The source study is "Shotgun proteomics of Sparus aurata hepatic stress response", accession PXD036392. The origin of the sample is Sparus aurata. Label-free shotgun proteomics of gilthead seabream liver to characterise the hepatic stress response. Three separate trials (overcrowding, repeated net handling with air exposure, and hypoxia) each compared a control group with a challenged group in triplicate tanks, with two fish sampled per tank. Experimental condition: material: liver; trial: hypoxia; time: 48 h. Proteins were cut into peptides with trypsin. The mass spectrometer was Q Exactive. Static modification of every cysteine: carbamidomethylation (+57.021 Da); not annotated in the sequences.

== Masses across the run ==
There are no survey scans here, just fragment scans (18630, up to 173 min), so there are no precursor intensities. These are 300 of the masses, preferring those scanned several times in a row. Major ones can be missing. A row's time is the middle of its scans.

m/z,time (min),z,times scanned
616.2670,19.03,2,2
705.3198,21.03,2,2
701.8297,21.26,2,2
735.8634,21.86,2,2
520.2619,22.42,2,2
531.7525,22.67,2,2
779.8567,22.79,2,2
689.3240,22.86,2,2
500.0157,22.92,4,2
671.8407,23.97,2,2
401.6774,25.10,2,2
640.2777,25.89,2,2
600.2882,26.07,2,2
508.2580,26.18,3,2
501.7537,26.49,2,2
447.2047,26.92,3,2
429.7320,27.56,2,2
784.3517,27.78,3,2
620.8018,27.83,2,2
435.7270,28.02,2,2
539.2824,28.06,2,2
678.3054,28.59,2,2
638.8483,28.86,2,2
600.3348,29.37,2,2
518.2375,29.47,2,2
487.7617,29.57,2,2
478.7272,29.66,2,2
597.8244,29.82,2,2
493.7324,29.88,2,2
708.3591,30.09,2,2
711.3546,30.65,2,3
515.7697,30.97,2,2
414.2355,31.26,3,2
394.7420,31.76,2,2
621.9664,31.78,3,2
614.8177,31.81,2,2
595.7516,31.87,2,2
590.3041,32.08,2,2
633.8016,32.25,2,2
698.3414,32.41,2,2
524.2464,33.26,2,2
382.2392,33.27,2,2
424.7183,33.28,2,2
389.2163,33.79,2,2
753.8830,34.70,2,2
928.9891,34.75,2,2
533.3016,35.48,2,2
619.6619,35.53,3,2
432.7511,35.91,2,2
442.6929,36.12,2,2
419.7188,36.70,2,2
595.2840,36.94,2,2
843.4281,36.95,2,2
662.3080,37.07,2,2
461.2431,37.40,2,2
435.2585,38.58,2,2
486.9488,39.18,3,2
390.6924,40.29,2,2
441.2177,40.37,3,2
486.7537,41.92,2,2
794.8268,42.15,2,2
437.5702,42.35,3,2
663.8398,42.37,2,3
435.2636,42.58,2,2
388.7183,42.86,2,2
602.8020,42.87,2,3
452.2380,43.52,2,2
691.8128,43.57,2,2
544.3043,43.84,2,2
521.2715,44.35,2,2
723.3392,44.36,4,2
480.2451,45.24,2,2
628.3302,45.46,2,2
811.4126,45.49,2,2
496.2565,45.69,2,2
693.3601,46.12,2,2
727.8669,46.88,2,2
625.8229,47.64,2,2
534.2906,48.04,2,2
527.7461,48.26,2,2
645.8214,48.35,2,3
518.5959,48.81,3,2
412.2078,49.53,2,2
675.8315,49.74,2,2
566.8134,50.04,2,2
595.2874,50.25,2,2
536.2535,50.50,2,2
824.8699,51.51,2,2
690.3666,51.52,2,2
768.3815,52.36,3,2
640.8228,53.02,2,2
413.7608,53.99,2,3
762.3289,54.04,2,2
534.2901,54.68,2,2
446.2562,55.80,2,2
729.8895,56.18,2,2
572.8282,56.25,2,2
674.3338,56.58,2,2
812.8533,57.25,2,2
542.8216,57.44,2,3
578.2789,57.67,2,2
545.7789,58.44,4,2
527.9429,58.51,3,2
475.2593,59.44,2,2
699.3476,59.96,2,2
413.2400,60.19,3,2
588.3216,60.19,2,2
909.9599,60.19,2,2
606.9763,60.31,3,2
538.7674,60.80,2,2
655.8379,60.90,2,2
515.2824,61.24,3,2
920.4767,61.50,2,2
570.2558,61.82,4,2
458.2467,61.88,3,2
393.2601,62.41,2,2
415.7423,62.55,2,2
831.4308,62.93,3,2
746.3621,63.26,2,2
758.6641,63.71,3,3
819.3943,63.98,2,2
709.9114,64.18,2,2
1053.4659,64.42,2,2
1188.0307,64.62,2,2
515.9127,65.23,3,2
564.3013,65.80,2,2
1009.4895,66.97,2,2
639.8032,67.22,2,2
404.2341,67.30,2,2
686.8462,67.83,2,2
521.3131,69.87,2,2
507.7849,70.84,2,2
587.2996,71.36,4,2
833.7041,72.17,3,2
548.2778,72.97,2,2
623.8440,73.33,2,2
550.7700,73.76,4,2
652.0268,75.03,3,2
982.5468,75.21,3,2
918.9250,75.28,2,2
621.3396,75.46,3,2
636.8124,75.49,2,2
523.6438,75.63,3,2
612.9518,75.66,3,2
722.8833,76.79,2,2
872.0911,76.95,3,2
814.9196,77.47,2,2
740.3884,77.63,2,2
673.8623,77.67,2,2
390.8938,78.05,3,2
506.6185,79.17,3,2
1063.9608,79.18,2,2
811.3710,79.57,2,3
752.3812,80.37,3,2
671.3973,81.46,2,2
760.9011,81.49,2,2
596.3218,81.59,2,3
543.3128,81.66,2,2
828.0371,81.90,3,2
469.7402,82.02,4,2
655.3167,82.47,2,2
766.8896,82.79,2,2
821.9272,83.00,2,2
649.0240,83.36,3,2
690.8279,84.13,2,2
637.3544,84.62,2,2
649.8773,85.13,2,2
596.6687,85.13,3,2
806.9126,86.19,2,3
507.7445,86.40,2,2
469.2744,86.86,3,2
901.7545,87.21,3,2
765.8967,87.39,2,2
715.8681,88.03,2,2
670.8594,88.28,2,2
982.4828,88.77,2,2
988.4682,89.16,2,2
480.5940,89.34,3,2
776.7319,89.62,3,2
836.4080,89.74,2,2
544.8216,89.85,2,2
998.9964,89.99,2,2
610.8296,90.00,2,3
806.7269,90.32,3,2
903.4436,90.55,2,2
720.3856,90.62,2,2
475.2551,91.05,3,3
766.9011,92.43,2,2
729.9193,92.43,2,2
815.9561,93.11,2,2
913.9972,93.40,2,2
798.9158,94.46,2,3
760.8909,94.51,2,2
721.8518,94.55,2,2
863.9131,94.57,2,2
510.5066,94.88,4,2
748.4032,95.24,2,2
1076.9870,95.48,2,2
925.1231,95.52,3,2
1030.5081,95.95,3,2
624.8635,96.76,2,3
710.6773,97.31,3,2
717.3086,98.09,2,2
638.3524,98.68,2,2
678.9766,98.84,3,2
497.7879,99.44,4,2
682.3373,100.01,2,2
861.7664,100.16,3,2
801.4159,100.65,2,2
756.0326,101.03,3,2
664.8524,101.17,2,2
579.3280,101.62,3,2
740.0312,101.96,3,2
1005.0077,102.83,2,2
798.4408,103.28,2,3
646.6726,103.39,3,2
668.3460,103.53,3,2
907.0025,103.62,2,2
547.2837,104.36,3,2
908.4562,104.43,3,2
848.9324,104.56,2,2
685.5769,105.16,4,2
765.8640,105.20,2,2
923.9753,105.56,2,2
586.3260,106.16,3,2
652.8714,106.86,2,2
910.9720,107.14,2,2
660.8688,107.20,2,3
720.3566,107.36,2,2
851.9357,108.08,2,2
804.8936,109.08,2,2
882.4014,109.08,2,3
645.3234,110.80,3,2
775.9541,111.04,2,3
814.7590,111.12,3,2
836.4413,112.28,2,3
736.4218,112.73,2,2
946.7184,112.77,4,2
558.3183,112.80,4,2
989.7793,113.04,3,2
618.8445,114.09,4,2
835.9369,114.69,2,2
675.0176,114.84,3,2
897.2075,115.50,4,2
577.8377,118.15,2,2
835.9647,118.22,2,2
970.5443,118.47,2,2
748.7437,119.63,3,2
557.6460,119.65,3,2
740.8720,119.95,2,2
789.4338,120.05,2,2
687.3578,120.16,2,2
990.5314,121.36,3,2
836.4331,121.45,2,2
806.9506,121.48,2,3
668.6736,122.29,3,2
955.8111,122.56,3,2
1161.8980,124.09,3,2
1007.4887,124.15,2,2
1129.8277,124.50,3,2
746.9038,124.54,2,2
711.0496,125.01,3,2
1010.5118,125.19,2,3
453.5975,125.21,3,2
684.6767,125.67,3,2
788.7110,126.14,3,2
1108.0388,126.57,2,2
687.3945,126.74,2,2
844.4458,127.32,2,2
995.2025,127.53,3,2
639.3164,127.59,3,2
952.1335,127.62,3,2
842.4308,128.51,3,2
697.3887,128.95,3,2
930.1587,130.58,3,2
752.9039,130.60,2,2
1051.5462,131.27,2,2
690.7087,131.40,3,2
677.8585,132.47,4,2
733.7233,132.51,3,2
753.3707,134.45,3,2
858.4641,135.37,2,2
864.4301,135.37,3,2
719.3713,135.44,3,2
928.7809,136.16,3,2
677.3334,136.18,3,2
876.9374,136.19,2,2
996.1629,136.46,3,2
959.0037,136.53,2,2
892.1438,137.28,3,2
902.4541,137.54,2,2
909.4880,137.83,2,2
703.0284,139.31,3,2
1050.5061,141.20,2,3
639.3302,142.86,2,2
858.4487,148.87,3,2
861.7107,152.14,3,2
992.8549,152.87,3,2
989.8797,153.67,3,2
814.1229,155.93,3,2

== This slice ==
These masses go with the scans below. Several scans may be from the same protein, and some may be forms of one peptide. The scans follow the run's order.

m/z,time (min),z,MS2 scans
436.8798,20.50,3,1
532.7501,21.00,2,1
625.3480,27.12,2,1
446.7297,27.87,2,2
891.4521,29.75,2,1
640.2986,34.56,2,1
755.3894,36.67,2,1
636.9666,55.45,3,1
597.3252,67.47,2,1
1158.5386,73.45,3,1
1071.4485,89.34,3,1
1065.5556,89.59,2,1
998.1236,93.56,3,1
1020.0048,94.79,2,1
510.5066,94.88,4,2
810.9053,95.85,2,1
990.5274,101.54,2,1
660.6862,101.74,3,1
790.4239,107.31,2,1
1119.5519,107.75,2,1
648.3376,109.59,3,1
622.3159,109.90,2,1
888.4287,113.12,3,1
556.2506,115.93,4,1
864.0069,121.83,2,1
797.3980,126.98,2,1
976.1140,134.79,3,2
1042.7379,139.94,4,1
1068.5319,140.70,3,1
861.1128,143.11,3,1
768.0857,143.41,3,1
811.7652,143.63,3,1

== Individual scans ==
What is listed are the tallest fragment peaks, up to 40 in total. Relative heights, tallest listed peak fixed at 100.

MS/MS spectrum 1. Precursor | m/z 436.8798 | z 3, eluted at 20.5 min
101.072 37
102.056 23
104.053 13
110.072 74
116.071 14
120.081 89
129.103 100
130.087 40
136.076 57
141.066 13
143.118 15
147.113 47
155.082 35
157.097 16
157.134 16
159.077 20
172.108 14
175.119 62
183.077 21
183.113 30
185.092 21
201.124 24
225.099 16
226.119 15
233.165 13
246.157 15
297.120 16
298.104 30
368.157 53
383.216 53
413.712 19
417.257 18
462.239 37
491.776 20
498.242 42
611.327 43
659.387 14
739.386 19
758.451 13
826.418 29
Likeliest peptide: QADAPSQLDHAR (prob. 0.99)
Matched peaks:
101.072 37 a1
102.056 23 unassigned
104.053 13 unassigned
110.072 74 immonium H
116.071 14 unassigned
120.081 89 unassigned
129.103 100 unassigned
130.087 40 unassigned
136.076 57 unassigned
141.066 13 unassigned
143.118 15 unassigned
147.113 47 unassigned
155.082 35 unassigned
157.097 16 internal-PS-CO
157.134 16 unassigned
159.077 20 unassigned
172.108 14 a2
175.119 62 y1
183.077 21 b2-NH3
183.113 30 unassigned
185.092 21 internal-PS
201.124 24 unassigned
225.099 16 unassigned
226.119 15 unassigned
233.165 13 unassigned
246.157 15 y2
297.120 16 b3-H2O
298.104 30 b3-NH3
368.157 53 b4-H2O
383.216 53 y3
413.712 19 y7(2+)
417.257 18 unassigned
462.239 37 y8(2+)
491.776 20 unassigned
498.242 42 y4
611.327 43 y5
659.387 14 unassigned
739.386 19 y6
758.451 13 unassigned
826.418 29 y7

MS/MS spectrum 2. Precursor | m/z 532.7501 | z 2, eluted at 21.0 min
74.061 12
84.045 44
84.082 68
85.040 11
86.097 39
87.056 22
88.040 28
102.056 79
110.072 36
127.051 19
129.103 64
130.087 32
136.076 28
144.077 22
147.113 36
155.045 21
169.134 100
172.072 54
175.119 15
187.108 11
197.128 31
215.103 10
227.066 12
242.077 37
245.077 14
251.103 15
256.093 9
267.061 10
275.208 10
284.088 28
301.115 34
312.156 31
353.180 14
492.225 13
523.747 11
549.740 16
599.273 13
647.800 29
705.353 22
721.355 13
Likeliest peptide: unidentified

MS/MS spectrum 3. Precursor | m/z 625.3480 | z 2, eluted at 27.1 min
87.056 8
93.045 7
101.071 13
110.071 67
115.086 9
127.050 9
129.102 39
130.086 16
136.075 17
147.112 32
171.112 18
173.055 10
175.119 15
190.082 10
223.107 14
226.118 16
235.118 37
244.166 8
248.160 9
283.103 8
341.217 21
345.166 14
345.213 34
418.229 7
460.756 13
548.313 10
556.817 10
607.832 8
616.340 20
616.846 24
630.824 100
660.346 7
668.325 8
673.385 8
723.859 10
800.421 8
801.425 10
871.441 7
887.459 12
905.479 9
Likeliest peptide: HPQTITLNPTK (prob. 0.99)
Matched peaks:
87.056 8 immonium N
93.045 7 unassigned
101.071 13 immonium Q
110.071 67 immonium H
115.086 9 unassigned
127.050 9 unassigned
129.102 39 y1-H2O
130.086 16 y1-NH3
136.075 17 unassigned
147.112 32 y1
171.112 18 unassigned
173.055 10 unassigned
175.119 15 unassigned
190.082 10 unassigned
223.107 14 unassigned
226.118 16 internal-PQ
235.118 37 b2
244.166 8 unassigned
248.160 9 y2
283.103 8 unassigned
341.217 21 unassigned
345.166 14 b3-H2O
345.213 34 y3
418.229 7 unassigned
460.756 13 unassigned
548.313 10 unassigned
556.817 10 y10(2+)
607.832 8 unassigned
616.340 20 precursor-H2O(2+)
616.846 24 precursor-H2O(2+) isotope
630.824 100 unassigned
660.346 7 b6-H2O
668.325 8 unassigned
673.385 8 y6
723.859 10 unassigned
800.421 8 unassigned
801.425 10 unassigned
871.441 7 unassigned
887.459 12 unassigned
905.479 9 b8

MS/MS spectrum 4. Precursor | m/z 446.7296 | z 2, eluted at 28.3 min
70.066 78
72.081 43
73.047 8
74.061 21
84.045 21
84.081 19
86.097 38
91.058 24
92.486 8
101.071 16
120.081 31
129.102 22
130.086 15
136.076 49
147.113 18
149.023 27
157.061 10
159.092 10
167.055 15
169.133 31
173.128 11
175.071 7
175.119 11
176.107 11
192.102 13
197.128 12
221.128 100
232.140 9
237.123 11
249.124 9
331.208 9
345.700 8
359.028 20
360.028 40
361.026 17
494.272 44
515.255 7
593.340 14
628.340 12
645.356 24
Likeliest peptide: SDPVYVGR (prob. 0.99)
Matched peaks:
70.066 78 immonium P
72.081 43 immonium V
73.047 8 unassigned
74.061 21 unassigned
84.045 21 unassigned
84.081 19 unassigned
86.097 38 unassigned
91.058 24 unassigned
92.486 8 unassigned
101.071 16 unassigned
120.081 31 unassigned
129.102 22 unassigned
130.086 15 unassigned
136.076 49 immonium Y
147.113 18 unassigned
149.023 27 unassigned
157.061 10 unassigned
159.092 10 unassigned
167.055 15 unassigned
169.133 31 unassigned
173.128 11 unassigned
175.071 7 a2
175.119 11 y1
176.107 11 unassigned
192.102 13 unassigned
197.128 12 unassigned
221.128 100 unassigned
232.140 9 y2
237.123 11 unassigned
249.124 9 unassigned
331.208 9 y3
345.700 8 y6(2+)
359.028 20 unassigned
360.028 40 unassigned
361.026 17 unassigned
494.272 44 y4
515.255 7 unassigned
593.340 14 y5
628.340 12 unassigned
645.356 24 unassigned

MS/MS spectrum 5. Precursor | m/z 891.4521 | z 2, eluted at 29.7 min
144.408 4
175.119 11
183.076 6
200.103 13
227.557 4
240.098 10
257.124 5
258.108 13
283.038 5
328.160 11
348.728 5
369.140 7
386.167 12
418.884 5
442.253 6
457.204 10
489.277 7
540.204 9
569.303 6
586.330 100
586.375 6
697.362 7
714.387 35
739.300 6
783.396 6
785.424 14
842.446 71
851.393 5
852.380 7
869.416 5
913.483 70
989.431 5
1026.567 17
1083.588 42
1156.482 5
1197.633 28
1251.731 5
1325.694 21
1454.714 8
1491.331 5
Likeliest peptide: AQQEQNGLAGAQPSQVR (prob. 0.99)
Matched peaks:
144.408 4 unassigned
175.119 11 y1
183.076 6 b2-NH3
200.103 13 b2
227.557 4 unassigned
240.098 10 internal-QE-H2O
257.124 5 internal-QQ
258.108 13 internal-QE
283.038 5 unassigned
328.160 11 b3
348.728 5 unassigned
369.140 7 unassigned
386.167 12 internal-QQE
418.884 5 unassigned
442.253 6 unassigned
457.204 10 b4
489.277 7 y4
540.204 9 unassigned
569.303 6 y5-NH3
586.330 100 y5
586.375 6 unassigned
697.362 7 y6-NH3
714.387 35 y6
739.300 6 b7-NH3
783.396 6 unassigned
785.424 14 y7
842.446 71 y8
851.393 5 b8-H2O
852.380 7 b8-NH3
869.416 5 b8
913.483 70 y9
989.431 5 unassigned
1026.567 17 y10
1083.588 42 y11
1156.482 5 unassigned
1197.633 28 y12
1251.731 5 unassigned
1325.694 21 y13
1454.714 8 unassigned
1491.331 5 unassigned

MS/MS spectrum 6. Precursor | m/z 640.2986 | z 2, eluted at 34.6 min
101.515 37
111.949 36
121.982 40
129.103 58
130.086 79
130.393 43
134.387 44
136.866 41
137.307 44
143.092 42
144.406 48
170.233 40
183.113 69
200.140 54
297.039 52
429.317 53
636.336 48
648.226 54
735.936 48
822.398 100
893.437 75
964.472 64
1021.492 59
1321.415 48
Likeliest peptide: GGSGGAAGEGFDVAK (prob. 0.90)
Matched peaks:
101.515 37 unassigned
111.949 36 unassigned
121.982 40 unassigned
129.103 58 y1-H2O
130.086 79 y1-NH3
130.393 43 unassigned
134.387 44 unassigned
136.866 41 unassigned
137.307 44 unassigned
143.092 42 unassigned
144.406 48 unassigned
170.233 40 unassigned
183.113 69 unassigned
200.140 54 y2-H2O
297.039 52 unassigned
429.317 53 unassigned
636.336 48 y6
648.226 54 unassigned
735.936 48 unassigned
822.398 100 y8
893.437 75 y9
964.472 64 y10
1021.492 59 y11
1321.415 48 unassigned

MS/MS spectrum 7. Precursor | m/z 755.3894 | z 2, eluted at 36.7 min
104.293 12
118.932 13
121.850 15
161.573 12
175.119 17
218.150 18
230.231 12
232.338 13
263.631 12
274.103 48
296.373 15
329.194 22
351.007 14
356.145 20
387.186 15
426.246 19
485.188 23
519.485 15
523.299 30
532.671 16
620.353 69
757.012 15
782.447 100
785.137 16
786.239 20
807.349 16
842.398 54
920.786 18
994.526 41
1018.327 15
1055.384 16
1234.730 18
Likeliest peptide: SGELQPDPDLKPGR with an M+1 precursor (prob. 0.90)
Matched peaks:
104.293 12 unassigned
118.932 13 unassigned
121.850 15 unassigned
161.573 12 unassigned
175.119 17 y1
218.150 18 unassigned
230.231 12 unassigned
232.338 13 unassigned
263.631 12 unassigned
274.103 48 b3
296.373 15 unassigned
329.194 22 y3
351.007 14 unassigned
356.145 20 unassigned
387.186 15 b4
426.246 19 unassigned
485.188 23 unassigned
519.485 15 unassigned
523.299 30 unassigned
532.671 16 unassigned
620.353 69 unassigned
757.012 15 unassigned
782.447 100 y7
785.137 16 unassigned
786.239 20 unassigned
807.349 16 b8-NH3
842.398 54 unassigned
920.786 18 unassigned
994.526 41 y9
1018.327 15 unassigned
1055.384 16 unassigned
1234.730 18 unassigned

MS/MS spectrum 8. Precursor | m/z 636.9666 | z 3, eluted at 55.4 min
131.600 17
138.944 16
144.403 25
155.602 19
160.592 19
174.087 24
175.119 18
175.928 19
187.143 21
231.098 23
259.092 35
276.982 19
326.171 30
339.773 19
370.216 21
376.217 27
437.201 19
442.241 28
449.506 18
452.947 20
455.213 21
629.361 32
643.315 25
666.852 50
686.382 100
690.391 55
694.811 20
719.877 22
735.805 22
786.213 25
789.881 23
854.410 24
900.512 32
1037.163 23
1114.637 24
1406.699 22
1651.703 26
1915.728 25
Likeliest peptide: NSEMDIGNRSDPVYVGR (prob. 0.90)
Matched peaks:
131.600 17 unassigned
138.944 16 unassigned
144.403 25 unassigned
155.602 19 unassigned
160.592 19 unassigned
174.087 24 a2
175.119 18 y1
175.928 19 unassigned
187.143 21 unassigned
231.098 23 unassigned
259.092 35 unassigned
276.982 19 unassigned
326.171 30 unassigned
339.773 19 unassigned
370.216 21 unassigned
376.217 27 unassigned
437.201 19 unassigned
442.241 28 unassigned
449.506 18 unassigned
452.947 20 unassigned
455.213 21 unassigned
629.361 32 unassigned
643.315 25 unassigned
666.852 50 y12(2+)
686.382 100 unassigned
690.391 55 y6
694.811 20 unassigned
719.877 22 unassigned
735.805 22 unassigned
786.213 25 unassigned
789.881 23 y14(2+)
854.410 24 y15(2+)
900.512 32 unassigned
1037.163 23 unassigned
1114.637 24 unassigned
1406.699 22 unassigned
1651.703 26 unassigned
1915.728 25 unassigned

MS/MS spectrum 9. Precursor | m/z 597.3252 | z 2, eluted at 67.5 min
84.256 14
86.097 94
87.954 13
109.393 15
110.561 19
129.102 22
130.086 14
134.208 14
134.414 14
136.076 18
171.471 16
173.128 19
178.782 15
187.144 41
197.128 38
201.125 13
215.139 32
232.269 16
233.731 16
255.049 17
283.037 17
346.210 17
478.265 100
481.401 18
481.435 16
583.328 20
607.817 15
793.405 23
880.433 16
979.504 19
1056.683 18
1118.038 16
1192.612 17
Likeliest peptide: ITVSSEVPFSK (prob. 0.90)
Matched peaks:
84.256 14 unassigned
86.097 94 immonium L/I
87.954 13 unassigned
109.393 15 unassigned
110.561 19 unassigned
129.102 22 y1-H2O
130.086 14 y1-NH3
134.208 14 unassigned
134.414 14 unassigned
136.076 18 unassigned
171.471 16 unassigned
173.128 19 unassigned
178.782 15 unassigned
187.144 41 a2
197.128 38 b2-H2O
201.125 13 unassigned
215.139 32 b2
232.269 16 unassigned
233.731 16 unassigned
255.049 17 unassigned
283.037 17 unassigned
346.210 17 unassigned
478.265 100 y4
481.401 18 unassigned
481.435 16 unassigned
583.328 20 unassigned
607.817 15 unassigned
793.405 23 y7
880.433 16 y8
979.504 19 y9
1056.683 18 unassigned
1118.038 16 unassigned
1192.612 17 unassigned

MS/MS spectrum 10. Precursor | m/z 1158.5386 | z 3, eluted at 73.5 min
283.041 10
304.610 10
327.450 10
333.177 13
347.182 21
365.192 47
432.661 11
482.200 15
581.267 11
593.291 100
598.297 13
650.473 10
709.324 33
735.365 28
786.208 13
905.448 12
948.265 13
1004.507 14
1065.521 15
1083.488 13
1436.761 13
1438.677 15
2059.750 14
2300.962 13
Likeliest peptide: NIHSEQPVVSQEYTDNGHEIMGSSVAAPYEGK (prob. 0.90)
Matched peaks:
283.041 10 unassigned
304.610 10 unassigned
327.450 10 unassigned
333.177 13 y3
347.182 21 b3-H2O
365.192 47 b3
432.661 11 unassigned
482.200 15 internal-HSEQ
581.267 11 b5
593.291 100 y5
598.297 13 unassigned
650.473 10 unassigned
709.324 33 b6
735.365 28 y7
786.208 13 unassigned
905.448 12 b8
948.265 13 unassigned
1004.507 14 b9
1065.521 15 y11
1083.488 13 unassigned
1436.761 13 unassigned
1438.677 15 y14
2059.750 14 unassigned
2300.962 13 unassigned

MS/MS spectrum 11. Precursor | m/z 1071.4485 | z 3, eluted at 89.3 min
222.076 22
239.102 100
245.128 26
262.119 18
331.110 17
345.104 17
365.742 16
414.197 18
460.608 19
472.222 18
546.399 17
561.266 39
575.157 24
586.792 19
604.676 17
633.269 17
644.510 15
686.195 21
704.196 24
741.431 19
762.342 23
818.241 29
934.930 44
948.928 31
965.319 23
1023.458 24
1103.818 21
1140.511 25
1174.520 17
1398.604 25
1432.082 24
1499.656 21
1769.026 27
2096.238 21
Likeliest peptide: FPSSAAGGSGPSHGSGGTGSGPVFNEDNDDDLYG (prob. 0.60)
Matched peaks:
222.076 22 unassigned
239.102 100 y2
245.128 26 b2
262.119 18 unassigned
331.110 17 unassigned
345.104 17 internal-DND
365.742 16 unassigned
414.197 18 internal-PSSAA
460.608 19 unassigned
472.222 18 b5-H2O
546.399 17 unassigned
561.266 39 b6
575.157 24 unassigned
586.792 19 unassigned
604.676 17 unassigned
633.269 17 unassigned
644.510 15 unassigned
686.195 21 unassigned
704.196 24 unassigned
741.431 19 unassigned
762.342 23 b9
818.241 29 unassigned
934.930 44 unassigned
948.928 31 b23(2+)
965.319 23 unassigned
1023.458 24 unassigned
1103.818 21 unassigned
1140.511 25 b13
1174.520 17 unassigned
1398.604 25 b17
1432.082 24 y31-H2O(2+)
1499.656 21 b18
1769.026 27 unassigned
2096.238 21 unassigned

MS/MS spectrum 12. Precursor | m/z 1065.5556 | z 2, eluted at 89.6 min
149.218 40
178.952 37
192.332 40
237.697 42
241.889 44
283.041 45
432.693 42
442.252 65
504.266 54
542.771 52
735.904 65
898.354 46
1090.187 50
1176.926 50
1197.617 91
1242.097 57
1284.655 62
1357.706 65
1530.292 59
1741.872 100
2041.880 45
Likeliest peptide: LSLQERDNQLSTLQDELK (prob. 0.90)
Matched peaks:
149.218 40 unassigned
178.952 37 unassigned
192.332 40 unassigned
237.697 42 unassigned
241.889 44 unassigned
283.041 45 unassigned
432.693 42 unassigned
442.252 65 unassigned
504.266 54 y4
542.771 52 b9(2+)
735.904 65 unassigned
898.354 46 unassigned
1090.187 50 unassigned
1176.926 50 unassigned
1197.617 91 b10
1242.097 57 unassigned
1284.655 62 b11
1357.706 65 unassigned
1530.292 59 unassigned
1741.872 100 b15
2041.880 45 unassigned

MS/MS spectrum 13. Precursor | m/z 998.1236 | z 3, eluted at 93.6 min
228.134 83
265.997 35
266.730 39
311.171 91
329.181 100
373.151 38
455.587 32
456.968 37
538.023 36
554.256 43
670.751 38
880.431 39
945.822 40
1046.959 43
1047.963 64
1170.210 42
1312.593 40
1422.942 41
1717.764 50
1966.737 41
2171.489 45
Likeliest peptide: INTLNQDTPYDYGSVMHYHQYAFSK (prob. 0.60)
Matched peaks:
228.134 83 b2
265.997 35 unassigned
266.730 39 unassigned
311.171 91 b3-H2O
329.181 100 b3
373.151 38 unassigned
455.587 32 unassigned
456.968 37 unassigned
538.023 36 unassigned
554.256 43 unassigned
670.751 38 unassigned
880.431 39 y7
945.822 40 unassigned
1046.959 43 y17(2+)
1047.963 64 b18-H2O(2+)
1170.210 42 unassigned
1312.593 40 unassigned
1422.942 41 unassigned
1717.764 50 y14
1966.737 41 unassigned
2171.489 45 unassigned

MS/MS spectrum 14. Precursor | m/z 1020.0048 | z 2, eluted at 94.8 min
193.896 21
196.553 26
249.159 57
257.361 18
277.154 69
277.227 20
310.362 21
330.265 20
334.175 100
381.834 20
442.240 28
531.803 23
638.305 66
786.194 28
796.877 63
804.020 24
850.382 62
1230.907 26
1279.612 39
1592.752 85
Likeliest peptide: YLGLPSEGPFKPDHYRY (prob. 0.90)
Matched peaks:
193.896 21 unassigned
196.553 26 unassigned
249.159 57 a2
257.361 18 unassigned
277.154 69 b2
277.227 20 unassigned
310.362 21 unassigned
330.265 20 unassigned
334.175 100 b3
381.834 20 unassigned
442.240 28 unassigned
531.803 23 unassigned
638.305 66 y4
786.194 28 unassigned
796.877 63 y13(2+)
804.020 24 unassigned
850.382 62 y6
1230.907 26 unassigned
1279.612 39 y10
1592.752 85 y13

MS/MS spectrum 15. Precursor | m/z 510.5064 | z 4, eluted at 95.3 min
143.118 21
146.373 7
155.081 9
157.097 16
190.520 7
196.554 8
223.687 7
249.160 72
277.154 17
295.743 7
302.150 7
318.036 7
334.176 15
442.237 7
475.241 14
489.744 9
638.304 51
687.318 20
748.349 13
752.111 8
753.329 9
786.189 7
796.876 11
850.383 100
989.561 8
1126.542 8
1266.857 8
The same neutral mass as scan 14, at another charge and at about the same time. Recurring here: scan 14's b2, b3, y4, y6 and y13(2+).
Likeliest peptide: YLGLPSEGPFKPDHYRY (prob. 0.98)
Matched peaks:
143.118 21 unassigned
146.373 7 unassigned
155.081 9 internal-GP
157.097 16 unassigned
190.520 7 unassigned
196.554 8 unassigned
223.687 7 unassigned
249.160 72 a2
277.154 17 b2
295.743 7 unassigned
302.150 7 internal-GPF
318.036 7 unassigned
334.176 15 b3
442.237 7 unassigned
475.241 14 unassigned
489.744 9 y7(2+)
638.304 51 y4
687.318 20 unassigned
748.349 13 y12(2+)
752.111 8 unassigned
753.329 9 y5
786.189 7 unassigned
796.876 11 y13(2+)
850.383 100 y6
989.561 8 unassigned
1126.542 8 unassigned
1266.857 8 unassigned

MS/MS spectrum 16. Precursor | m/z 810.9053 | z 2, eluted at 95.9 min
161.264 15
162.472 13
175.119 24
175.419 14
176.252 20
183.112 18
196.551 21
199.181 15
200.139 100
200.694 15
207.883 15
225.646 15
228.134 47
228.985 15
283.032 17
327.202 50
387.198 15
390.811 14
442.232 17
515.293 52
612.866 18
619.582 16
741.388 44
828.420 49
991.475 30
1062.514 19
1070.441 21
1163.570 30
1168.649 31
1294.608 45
Likeliest peptide: NLVMTAYSPLGSPDR (prob. 0.99)
Matched peaks:
161.264 15 unassigned
162.472 13 unassigned
175.119 24 y1
175.419 14 unassigned
176.252 20 unassigned
183.112 18 unassigned
196.551 21 unassigned
199.181 15 unassigned
200.139 100 a2
200.694 15 unassigned
207.883 15 unassigned
225.646 15 unassigned
228.134 47 b2
228.985 15 unassigned
283.032 17 unassigned
327.202 50 b3
387.198 15 y3
390.811 14 unassigned
442.232 17 unassigned
515.293 52 unassigned
612.866 18 unassigned
619.582 16 unassigned
741.388 44 y7
828.420 49 y8
991.475 30 y9
1062.514 19 y10
1070.441 21 unassigned
1163.570 30 y11
1168.649 31 unassigned
1294.608 45 y12

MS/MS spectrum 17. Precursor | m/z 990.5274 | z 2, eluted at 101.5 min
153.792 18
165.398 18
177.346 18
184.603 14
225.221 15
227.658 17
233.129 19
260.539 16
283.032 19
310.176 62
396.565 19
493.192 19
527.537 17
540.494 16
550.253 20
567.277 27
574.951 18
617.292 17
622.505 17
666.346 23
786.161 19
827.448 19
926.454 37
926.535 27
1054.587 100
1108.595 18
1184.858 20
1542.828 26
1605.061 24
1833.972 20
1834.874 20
Likeliest peptide: LESLREVVQPYVQEYK (prob. 0.90)
Matched peaks:
153.792 18 unassigned
165.398 18 unassigned
177.346 18 unassigned
184.603 14 unassigned
225.221 15 unassigned
227.658 17 unassigned
233.129 19 unassigned
260.539 16 unassigned
283.032 19 unassigned
310.176 62 y2
396.565 19 unassigned
493.192 19 unassigned
527.537 17 unassigned
540.494 16 unassigned
550.253 20 y4-NH3
567.277 27 y4
574.951 18 unassigned
617.292 17 internal-PYVQE
622.505 17 unassigned
666.346 23 y5
786.161 19 unassigned
827.448 19 b7
926.454 37 y7
926.535 27 b8
1054.587 100 b9
1108.595 18 unassigned
1184.858 20 unassigned
1542.828 26 unassigned
1605.061 24 unassigned
1833.972 20 b15
1834.874 20 unassigned

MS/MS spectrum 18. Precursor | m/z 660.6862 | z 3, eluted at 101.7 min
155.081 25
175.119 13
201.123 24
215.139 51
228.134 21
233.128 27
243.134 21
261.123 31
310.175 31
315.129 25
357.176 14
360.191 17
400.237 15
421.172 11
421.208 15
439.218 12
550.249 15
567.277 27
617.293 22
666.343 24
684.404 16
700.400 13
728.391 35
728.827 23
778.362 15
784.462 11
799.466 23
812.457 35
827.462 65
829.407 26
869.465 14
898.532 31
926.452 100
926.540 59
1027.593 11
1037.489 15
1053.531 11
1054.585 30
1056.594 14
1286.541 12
The same neutral mass as scan 17, at another charge and at about the same time. Recurring here: that scan's b7, b9, y2, y4, y5 and y7.
Likeliest peptide: LESLREVVQPYVQEYK (prob. 0.99)
Matched peaks:
155.081 25 unassigned
175.119 13 unassigned
201.123 24 internal-SL
215.139 51 a2
228.134 21 internal-VQ
233.128 27 internal-PY-CO
243.134 21 b2
261.123 31 internal-PY
310.175 31 y2
315.129 25 unassigned
357.176 14 internal-VQE
360.191 17 internal-PYV
400.237 15 unassigned
421.172 11 internal-QEY
421.208 15 y3-H2O
439.218 12 y3
550.249 15 y4-NH3
567.277 27 y4
617.293 22 internal-PYVQE
666.343 24 y5
684.404 16 unassigned
700.400 13 a6
728.391 35 b6
728.827 23 unassigned
778.362 15 unassigned
784.462 11 unassigned
799.466 23 a7
812.457 35 unassigned
827.462 65 b7
829.407 26 y6
869.465 14 y14(2+)
898.532 31 unassigned
926.452 100 y7
926.540 59 unassigned
1027.593 11 unassigned
1037.489 15 y8-NH3
1053.531 11 unassigned
1054.585 30 b9
1056.594 14 unassigned
1286.541 12 unassigned

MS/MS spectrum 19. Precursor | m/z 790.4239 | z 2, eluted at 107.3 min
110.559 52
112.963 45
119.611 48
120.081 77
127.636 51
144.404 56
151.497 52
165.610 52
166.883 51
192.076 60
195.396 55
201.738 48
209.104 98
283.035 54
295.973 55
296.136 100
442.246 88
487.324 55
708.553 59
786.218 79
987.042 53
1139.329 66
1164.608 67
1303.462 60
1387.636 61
Likeliest peptide: AHSWPWQISLQVK (prob. 0.90)
Matched peaks:
110.559 52 unassigned
112.963 45 unassigned
119.611 48 unassigned
120.081 77 unassigned
127.636 51 unassigned
144.404 56 unassigned
151.497 52 unassigned
165.610 52 unassigned
166.883 51 unassigned
192.076 60 unassigned
195.396 55 unassigned
201.738 48 unassigned
209.104 98 b2
283.035 54 unassigned
295.973 55 unassigned
296.136 100 b3
442.246 88 unassigned
487.324 55 y4
708.553 59 unassigned
786.218 79 unassigned
987.042 53 unassigned
1139.329 66 unassigned
1164.608 67 unassigned
1303.462 60 unassigned
1387.636 61 unassigned

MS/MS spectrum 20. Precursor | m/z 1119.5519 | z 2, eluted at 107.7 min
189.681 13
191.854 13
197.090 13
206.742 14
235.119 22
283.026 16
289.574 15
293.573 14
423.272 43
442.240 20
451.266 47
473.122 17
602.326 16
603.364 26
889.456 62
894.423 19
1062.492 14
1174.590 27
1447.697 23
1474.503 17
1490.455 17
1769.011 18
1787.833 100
Likeliest peptide: ITVHPGWTGDLGN(+0.98)GNDIAIMR (prob. 0.90)
Matched peaks:
189.681 13 unassigned
191.854 13 unassigned
197.090 13 unassigned
206.742 14 unassigned
235.119 22 internal-HP
283.026 16 unassigned
289.574 15 unassigned
293.573 14 unassigned
423.272 43 a4
442.240 20 unassigned
451.266 47 b4
473.122 17 unassigned
602.326 16 unassigned
603.364 26 y5
889.456 62 y8
894.423 19 y17(2+)
1062.492 14 unassigned
1174.590 27 y11
1447.697 23 y14
1474.503 17 unassigned
1490.455 17 unassigned
1769.011 18 unassigned
1787.833 100 y17

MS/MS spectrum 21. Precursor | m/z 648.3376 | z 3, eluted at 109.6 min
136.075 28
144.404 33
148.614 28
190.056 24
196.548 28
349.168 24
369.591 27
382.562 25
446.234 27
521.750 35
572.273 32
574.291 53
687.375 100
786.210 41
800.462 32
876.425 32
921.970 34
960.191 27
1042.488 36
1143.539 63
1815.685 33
Likeliest peptide: TPFDRPTVNDILQAAER (prob. 0.90)
Matched peaks:
136.075 28 unassigned
144.404 33 unassigned
148.614 28 unassigned
190.056 24 unassigned
196.548 28 unassigned
349.168 24 b6-NH3(2+)
369.591 27 unassigned
382.562 25 unassigned
446.234 27 y4
521.750 35 unassigned
572.273 32 b10(2+)
574.291 53 y5
687.375 100 y6
786.210 41 unassigned
800.462 32 y7
876.425 32 b16-NH3(2+)
921.970 34 unassigned
960.191 27 unassigned
1042.488 36 unassigned
1143.539 63 b10
1815.685 33 unassigned

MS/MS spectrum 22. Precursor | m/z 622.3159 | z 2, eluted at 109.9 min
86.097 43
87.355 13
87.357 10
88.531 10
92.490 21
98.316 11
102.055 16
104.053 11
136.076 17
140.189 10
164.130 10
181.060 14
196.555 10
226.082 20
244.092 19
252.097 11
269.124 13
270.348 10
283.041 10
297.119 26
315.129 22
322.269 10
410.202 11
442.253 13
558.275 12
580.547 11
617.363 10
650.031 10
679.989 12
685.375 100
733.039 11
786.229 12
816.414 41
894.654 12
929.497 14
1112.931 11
Likeliest peptide: ENALMPNWLR (prob. 0.90)
Matched peaks:
86.097 43 immonium L/I
87.355 13 unassigned
87.357 10 unassigned
88.531 10 unassigned
92.490 21 unassigned
98.316 11 unassigned
102.055 16 a1
104.053 11 immonium M
136.076 17 unassigned
140.189 10 unassigned
164.130 10 unassigned
181.060 14 unassigned
196.555 10 unassigned
226.082 20 b2-H2O
244.092 19 b2
252.097 11 unassigned
269.124 13 unassigned
270.348 10 unassigned
283.041 10 unassigned
297.119 26 b3-H2O
315.129 22 b3
322.269 10 unassigned
410.202 11 b4-H2O
442.253 13 unassigned
558.275 12 unassigned
580.547 11 unassigned
617.363 10 unassigned
650.031 10 unassigned
679.989 12 unassigned
685.375 100 y5
733.039 11 unassigned
786.229 12 unassigned
816.414 41 y6
894.654 12 unassigned
929.497 14 y7
1112.931 11 unassigned

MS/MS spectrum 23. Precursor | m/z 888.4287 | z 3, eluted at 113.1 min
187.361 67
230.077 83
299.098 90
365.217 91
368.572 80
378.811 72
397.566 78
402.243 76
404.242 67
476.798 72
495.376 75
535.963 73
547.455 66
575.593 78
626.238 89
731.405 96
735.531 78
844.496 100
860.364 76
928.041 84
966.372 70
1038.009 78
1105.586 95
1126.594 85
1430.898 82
Likeliest peptide: NDSLQATLDQTQQDSSSLSELQVR (prob. 0.60)
Matched peaks:
187.361 67 unassigned
230.077 83 b2
299.098 90 b3-H2O
365.217 91 unassigned
368.572 80 unassigned
378.811 72 unassigned
397.566 78 unassigned
402.243 76 y3
404.242 67 unassigned
476.798 72 unassigned
495.376 75 unassigned
535.963 73 unassigned
547.455 66 unassigned
575.593 78 unassigned
626.238 89 unassigned
731.405 96 y6
735.531 78 unassigned
844.496 100 y7
860.364 76 unassigned
928.041 84 unassigned
966.372 70 unassigned
1038.009 78 unassigned
1105.586 95 y10
1126.594 85 unassigned
1430.898 82 unassigned

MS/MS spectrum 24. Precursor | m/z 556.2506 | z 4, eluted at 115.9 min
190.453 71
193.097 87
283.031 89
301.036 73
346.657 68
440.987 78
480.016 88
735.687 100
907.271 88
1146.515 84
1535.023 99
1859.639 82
Likeliest peptide: none found

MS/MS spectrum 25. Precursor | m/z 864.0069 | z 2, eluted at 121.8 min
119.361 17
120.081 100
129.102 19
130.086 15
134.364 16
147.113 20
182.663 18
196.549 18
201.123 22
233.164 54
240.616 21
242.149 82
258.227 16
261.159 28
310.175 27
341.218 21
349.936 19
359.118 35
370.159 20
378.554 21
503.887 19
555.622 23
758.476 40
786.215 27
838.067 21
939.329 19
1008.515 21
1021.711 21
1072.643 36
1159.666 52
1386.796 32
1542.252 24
Likeliest peptide: AAVVNISSNLGSIQLLK (prob. 0.90)
Matched peaks:
119.361 17 unassigned
120.081 100 unassigned
129.102 19 y1-H2O
130.086 15 y1-NH3
134.364 16 unassigned
147.113 20 y1
182.663 18 unassigned
196.549 18 unassigned
201.123 22 unassigned
233.164 54 unassigned
240.616 21 unassigned
242.149 82 b3
258.227 16 unassigned
261.159 28 unassigned
310.175 27 unassigned
341.218 21 b4
349.936 19 unassigned
359.118 35 unassigned
370.159 20 unassigned
378.554 21 unassigned
503.887 19 unassigned
555.622 23 unassigned
758.476 40 y7
786.215 27 unassigned
838.067 21 unassigned
939.329 19 unassigned
1008.515 21 unassigned
1021.711 21 unassigned
1072.643 36 y10
1159.666 52 y11
1386.796 32 y13
1542.252 24 unassigned

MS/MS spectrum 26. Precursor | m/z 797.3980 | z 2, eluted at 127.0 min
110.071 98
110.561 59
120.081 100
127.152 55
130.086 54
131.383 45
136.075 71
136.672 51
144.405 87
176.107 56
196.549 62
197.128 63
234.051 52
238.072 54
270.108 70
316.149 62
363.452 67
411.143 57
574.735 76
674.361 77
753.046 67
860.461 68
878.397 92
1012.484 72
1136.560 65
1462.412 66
Likeliest peptide: VDTAAFESVWNNIK (prob. 0.90)
Matched peaks:
110.071 98 unassigned
110.561 59 unassigned
120.081 100 immonium F
127.152 55 unassigned
130.086 54 y1-NH3
131.383 45 unassigned
136.075 71 unassigned
136.672 51 unassigned
144.405 87 unassigned
176.107 56 unassigned
196.549 62 unassigned
197.128 63 unassigned
234.051 52 unassigned
238.072 54 unassigned
270.108 70 unassigned
316.149 62 b3
363.452 67 unassigned
411.143 57 unassigned
574.735 76 unassigned
674.361 77 y5
753.046 67 unassigned
860.461 68 y7
878.397 92 unassigned
1012.484 72 unassigned
1136.560 65 y9
1462.412 66 unassigned

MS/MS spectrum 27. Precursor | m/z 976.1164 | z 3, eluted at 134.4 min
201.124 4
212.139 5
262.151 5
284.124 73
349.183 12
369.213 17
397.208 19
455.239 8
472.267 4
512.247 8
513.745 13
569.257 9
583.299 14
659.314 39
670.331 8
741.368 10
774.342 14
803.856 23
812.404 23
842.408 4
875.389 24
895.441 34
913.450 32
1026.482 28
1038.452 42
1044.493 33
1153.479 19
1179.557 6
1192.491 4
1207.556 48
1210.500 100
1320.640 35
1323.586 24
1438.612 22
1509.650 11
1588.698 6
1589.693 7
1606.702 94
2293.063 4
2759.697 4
Likeliest peptide: AFVHQSAATMYLPADIGDYTDFYSSR (prob. 0.99)
Matched peaks:
201.124 4 unassigned
212.139 5 unassigned
262.151 5 y2
284.124 73 internal-PAD
349.183 12 y3
369.213 17 unassigned
397.208 19 internal-LPAD
455.239 8 b4
472.267 4 unassigned
512.247 8 y4
513.745 13 b10-H2O(2+)
569.257 9 internal-PADIGD
583.299 14 b5
659.314 39 y5
670.331 8 b6
741.368 10 b7
774.342 14 y6
803.856 23 y14(2+)
812.404 23 b8
842.408 4 unassigned
875.389 24 y7
895.441 34 b9-H2O
913.450 32 b9
1026.482 28 b19(2+)
1038.452 42 y8
1044.493 33 b10
1153.479 19 y9
1179.557 6 a11
1192.491 4 y10-H2O
1207.556 48 b11
1210.500 100 y10
1320.640 35 b12
1323.586 24 y11
1438.612 22 y12
1509.650 11 y13
1588.698 6 y14-H2O
1589.693 7 y14-H2O isotope
1606.702 94 y14
2293.063 4 unassigned
2759.697 4 unassigned

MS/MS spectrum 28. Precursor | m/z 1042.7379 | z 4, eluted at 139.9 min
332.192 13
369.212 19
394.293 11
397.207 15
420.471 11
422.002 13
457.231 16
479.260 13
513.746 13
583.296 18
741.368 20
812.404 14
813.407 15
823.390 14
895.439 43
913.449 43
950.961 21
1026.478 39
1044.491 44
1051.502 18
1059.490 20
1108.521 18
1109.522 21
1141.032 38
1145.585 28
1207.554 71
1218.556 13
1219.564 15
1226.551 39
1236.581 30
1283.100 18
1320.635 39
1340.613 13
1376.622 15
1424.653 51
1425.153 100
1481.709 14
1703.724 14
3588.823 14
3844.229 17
Against scan 27, this peptide measures about 1241.60 Da heavier. Shared peaks include scan 27's b5, b7, b8, b9, b10, b11, b12 and b19(2+). Shifted by that mass, divided by the ion's charge: that scan's y14(2+) to 1424.653 (y25(2+) here).
Likeliest peptide: AFVHQSAATMYLPADIGDYTDFYSSRDHATNVGIMFR (prob. 0.90)
Matched peaks:
332.192 13 unassigned
369.212 19 unassigned
394.293 11 unassigned
397.207 15 internal-LPAD
420.471 11 unassigned
422.002 13 unassigned
457.231 16 b9(2+)
479.260 13 unassigned
513.746 13 b10-H2O(2+)
583.296 18 b5
741.368 20 b7
812.404 14 b8
813.407 15 unassigned
823.390 14 unassigned
895.439 43 b9-H2O
913.449 43 b9
950.961 21 y16(2+)
1026.478 39 b19(2+)
1044.491 44 b10
1051.502 18 unassigned
1059.490 20 unassigned
1108.521 18 unassigned
1109.522 21 unassigned
1141.032 38 unassigned
1145.585 28 y10
1207.554 71 b11
1218.556 13 unassigned
1219.564 15 unassigned
1226.551 39 y21(2+)
1236.581 30 unassigned
1283.100 18 y22(2+)
1320.635 39 b12
1340.613 13 y23(2+)
1376.622 15 b25(2+)
1424.653 51 y25(2+)
1425.153 100 y25(2+) isotope
1481.709 14 unassigned
1703.724 14 unassigned
3588.823 14 unassigned
3844.229 17 unassigned

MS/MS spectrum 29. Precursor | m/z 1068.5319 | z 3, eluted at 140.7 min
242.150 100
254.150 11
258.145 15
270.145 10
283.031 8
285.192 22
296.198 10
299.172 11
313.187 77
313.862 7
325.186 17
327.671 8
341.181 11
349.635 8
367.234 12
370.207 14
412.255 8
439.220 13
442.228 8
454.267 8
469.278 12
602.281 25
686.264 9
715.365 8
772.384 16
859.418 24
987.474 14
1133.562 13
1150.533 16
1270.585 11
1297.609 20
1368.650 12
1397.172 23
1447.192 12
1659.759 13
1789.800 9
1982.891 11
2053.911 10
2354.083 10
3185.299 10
Likeliest peptide: AVAAVGPVSVAIDAGHESFQFYQSGIYYEK (prob. 0.99)
Matched peaks:
242.150 100 b3
254.150 11 internal-VGP
258.145 15 y2-H2O
270.145 10 unassigned
283.031 8 unassigned
285.192 22 a4
296.198 10 unassigned
299.172 11 internal-AAVG
313.187 77 b4
313.862 7 unassigned
325.186 17 internal-AVGP
327.671 8 unassigned
341.181 11 internal-GPVS
349.635 8 unassigned
367.234 12 unassigned
370.207 14 unassigned
412.255 8 b5
439.220 13 y3
442.228 8 unassigned
454.267 8 internal-PVSVA
469.278 12 b6
602.281 25 y4
686.264 9 unassigned
715.365 8 y5
772.384 16 y6
859.418 24 y7
987.474 14 y8
1133.562 13 unassigned
1150.533 16 y9
1270.585 11 unassigned
1297.609 20 y10
1368.650 12 unassigned
1397.172 23 unassigned
1447.192 12 unassigned
1659.759 13 y13
1789.800 9 unassigned
1982.891 11 y16
2053.911 10 y17
2354.083 10 unassigned
3185.299 10 unassigned

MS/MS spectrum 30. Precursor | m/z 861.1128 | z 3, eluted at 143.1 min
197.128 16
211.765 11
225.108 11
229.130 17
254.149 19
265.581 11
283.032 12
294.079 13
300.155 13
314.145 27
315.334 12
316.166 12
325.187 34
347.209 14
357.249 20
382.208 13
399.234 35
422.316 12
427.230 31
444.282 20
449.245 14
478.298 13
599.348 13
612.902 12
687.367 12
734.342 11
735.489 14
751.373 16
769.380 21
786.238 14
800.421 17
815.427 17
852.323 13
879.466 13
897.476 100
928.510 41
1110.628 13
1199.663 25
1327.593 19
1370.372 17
Likeliest peptide: AGGAGIPAFFTATGYGTLIQEGGSPIK (prob. 0.90)
Matched peaks:
197.128 16 unassigned
211.765 11 unassigned
225.108 11 unassigned
229.130 17 unassigned
254.149 19 unassigned
265.581 11 unassigned
283.032 12 unassigned
294.079 13 unassigned
300.155 13 unassigned
314.145 27 b5
315.334 12 unassigned
316.166 12 internal-PAF
325.187 34 unassigned
347.209 14 unassigned
357.249 20 y3
382.208 13 unassigned
399.234 35 a6
422.316 12 unassigned
427.230 31 b6
444.282 20 y4
449.245 14 unassigned
478.298 13 unassigned
599.348 13 unassigned
612.902 12 unassigned
687.367 12 y7
734.342 11 unassigned
735.489 14 unassigned
751.373 16 unassigned
769.380 21 unassigned
786.238 14 unassigned
800.421 17 unassigned
815.427 17 y8
852.323 13 unassigned
879.466 13 unassigned
897.476 100 unassigned
928.510 41 y9
1110.628 13 unassigned
1199.663 25 y12
1327.593 19 unassigned
1370.372 17 unassigned

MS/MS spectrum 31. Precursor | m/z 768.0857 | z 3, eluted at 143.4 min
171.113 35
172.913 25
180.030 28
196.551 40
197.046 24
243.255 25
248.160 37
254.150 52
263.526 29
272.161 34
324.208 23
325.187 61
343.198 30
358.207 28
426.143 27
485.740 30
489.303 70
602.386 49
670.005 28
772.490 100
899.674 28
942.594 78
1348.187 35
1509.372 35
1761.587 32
Likeliest peptide: GLTAVSNNAGVDNFGLGLLLQTK (prob. 0.90)
Matched peaks:
171.113 35 b2
172.913 25 unassigned
180.030 28 unassigned
196.551 40 unassigned
197.046 24 unassigned
243.255 25 unassigned
248.160 37 y2
254.150 52 b3-H2O
263.526 29 unassigned
272.161 34 b3
324.208 23 unassigned
325.187 61 b4-H2O
343.198 30 b4
358.207 28 y3-H2O
426.143 27 unassigned
485.740 30 unassigned
489.303 70 y4
602.386 49 y5
670.005 28 unassigned
772.490 100 y7
899.674 28 unassigned
942.594 78 y9
1348.187 35 unassigned
1509.372 35 unassigned
1761.587 32 unassigned

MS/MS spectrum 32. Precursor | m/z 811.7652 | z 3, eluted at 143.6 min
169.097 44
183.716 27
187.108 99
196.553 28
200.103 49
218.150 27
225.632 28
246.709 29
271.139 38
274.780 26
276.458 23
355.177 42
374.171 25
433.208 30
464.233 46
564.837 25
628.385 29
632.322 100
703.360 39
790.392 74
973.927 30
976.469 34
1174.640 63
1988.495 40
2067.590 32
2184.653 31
Likeliest peptide: AQALSPHPLSLLASAWSAPAWMK (prob. 0.90)
Matched peaks:
169.097 44 unassigned
183.716 27 unassigned
187.108 99 unassigned
196.553 28 unassigned
200.103 49 b2
218.150 27 unassigned
225.632 28 unassigned
246.709 29 unassigned
271.139 38 b3
274.780 26 unassigned
276.458 23 unassigned
355.177 42 internal-PAW
374.171 25 unassigned
433.208 30 unassigned
464.233 46 y3
564.837 25 unassigned
628.385 29 unassigned
632.322 100 y5
703.360 39 y6
790.392 74 y7
973.927 30 unassigned
976.469 34 y8
1174.640 63 unassigned
1988.495 40 unassigned
2067.590 32 unassigned
2184.653 31 unassigned

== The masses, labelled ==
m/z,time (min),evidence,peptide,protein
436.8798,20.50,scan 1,QADAPSQLDHAR,apoa1
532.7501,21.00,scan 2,unassigned,-
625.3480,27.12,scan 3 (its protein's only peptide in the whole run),HPQTITLNPTK,Complement C3-like (A0A671XQY0) (rests on one peptide)
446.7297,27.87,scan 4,SDPVYVGR,tgm2l
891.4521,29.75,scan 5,AQQEQNGLAGAQPSQVR,RRBP1
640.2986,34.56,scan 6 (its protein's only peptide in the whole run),GGSGGAAGEGFDVAK,DRG1 (rests on one peptide)
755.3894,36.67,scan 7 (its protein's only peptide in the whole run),SGELQPDPDLKPGR with an M+1 precursor,DAO (rests on one peptide)
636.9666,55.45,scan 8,NSEMDIGNRSDPVYVGR,tgm2l
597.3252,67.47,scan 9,ITVSSEVPFSK,Large ribosomal subunit protein eL22 (A0A671VHW6)
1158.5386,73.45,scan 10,NIHSEQPVVSQEYTDNGHEIMGSSVAAPYEGK,Paraoxonase (A0A671TVX3)
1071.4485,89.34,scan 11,FPSSAAGGSGPSHGSGGTGSGPVFNEDNDDDLYG (uncertain),"VCP, if the peptide is right"
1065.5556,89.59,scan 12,LSLQERDNQLSTLQDELK,RRBP1
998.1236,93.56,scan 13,INTLNQDTPYDYGSVMHYHQYAFSK (uncertain),"Metalloendopeptidase (A0A671X9Q6), if the peptide is right"
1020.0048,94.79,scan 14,YLGLPSEGPFKPDHYRY,AHCY
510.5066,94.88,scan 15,YLGLPSEGPFKPDHYRY,AHCY
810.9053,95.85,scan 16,NLVMTAYSPLGSPDR,AKR1A1
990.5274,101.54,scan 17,LESLREVVQPYVQEYK,apoa1
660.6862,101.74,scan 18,LESLREVVQPYVQEYK,apoa1
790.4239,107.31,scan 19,AHSWPWQISLQVK,Proproteinase E-like (A0A671WFH4)
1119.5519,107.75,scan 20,ITVHPGWTGDLGN(+0.98)GNDIAIMR,Elastase-1-like (A0A671XNM8)
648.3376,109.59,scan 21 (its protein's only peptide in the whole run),TPFDRPTVNDILQAAER,selenol (rests on one peptide)
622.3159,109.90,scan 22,ENALMPNWLR,FAH
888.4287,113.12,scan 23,NDSLQATLDQTQQDSSSLSELQVR (uncertain),"RRBP1, if the peptide is right"
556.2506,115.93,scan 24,unassigned,-
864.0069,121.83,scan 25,AAVVNISSNLGSIQLLK,a variant or close relative of C-factor-like (A0A671YXL5)
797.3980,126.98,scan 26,VDTAAFESVWNNIK,PRKCSH
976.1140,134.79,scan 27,AFVHQSAATMYLPADIGDYTDFYSSR,FAH
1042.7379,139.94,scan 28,AFVHQSAATMYLPADIGDYTDFYSSRDHATNVGIMFR,FAH
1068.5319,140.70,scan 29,AVAAVGPVSVAIDAGHESFQFYQSGIYYEK,CTSL
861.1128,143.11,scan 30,AGGAGIPAFFTATGYGTLIQEGGSPIK,OXCT2
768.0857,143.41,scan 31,GLTAVSNNAGVDNFGLGLLLQTK,OXCT2
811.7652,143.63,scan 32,AQALSPHPLSLLASAWSAPAWMK,GBA1

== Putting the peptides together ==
- Scans 1, 17 and 18: 2 peptides of Apolipoprotein A-I (apoa1, O42175). These scans cover residues 22-33 and 198-213 of its 260 residues.
- Scans 4 and 8: 2 peptides of protein-glutamine gamma-glutamyltransferase (tgm2l, A0A671VEC6). These scans cover residues 267-283 of its 760 residues.
- Scans 5 and 12: 2 peptides of Ribosome binding protein 1a (RRBP1, A0A671YV38). These scans cover residues 646-663 and 957-973 of its 1092 residues. Scan 23 may belong here too.
- Scans 22, 27 and 28: 3 peptides of Fumarylacetoacetase (FAH, A0A671THB9). These scans cover residues 106-142 and 145-154 of its 418 residues.
- Scans 30 and 31: 2 peptides of Succinyl-CoA:3-ketoacid-coenzyme A transferase (OXCT2, A0A671V3I3). These scans cover residues 93-115 and 156-182 of its 527 residues.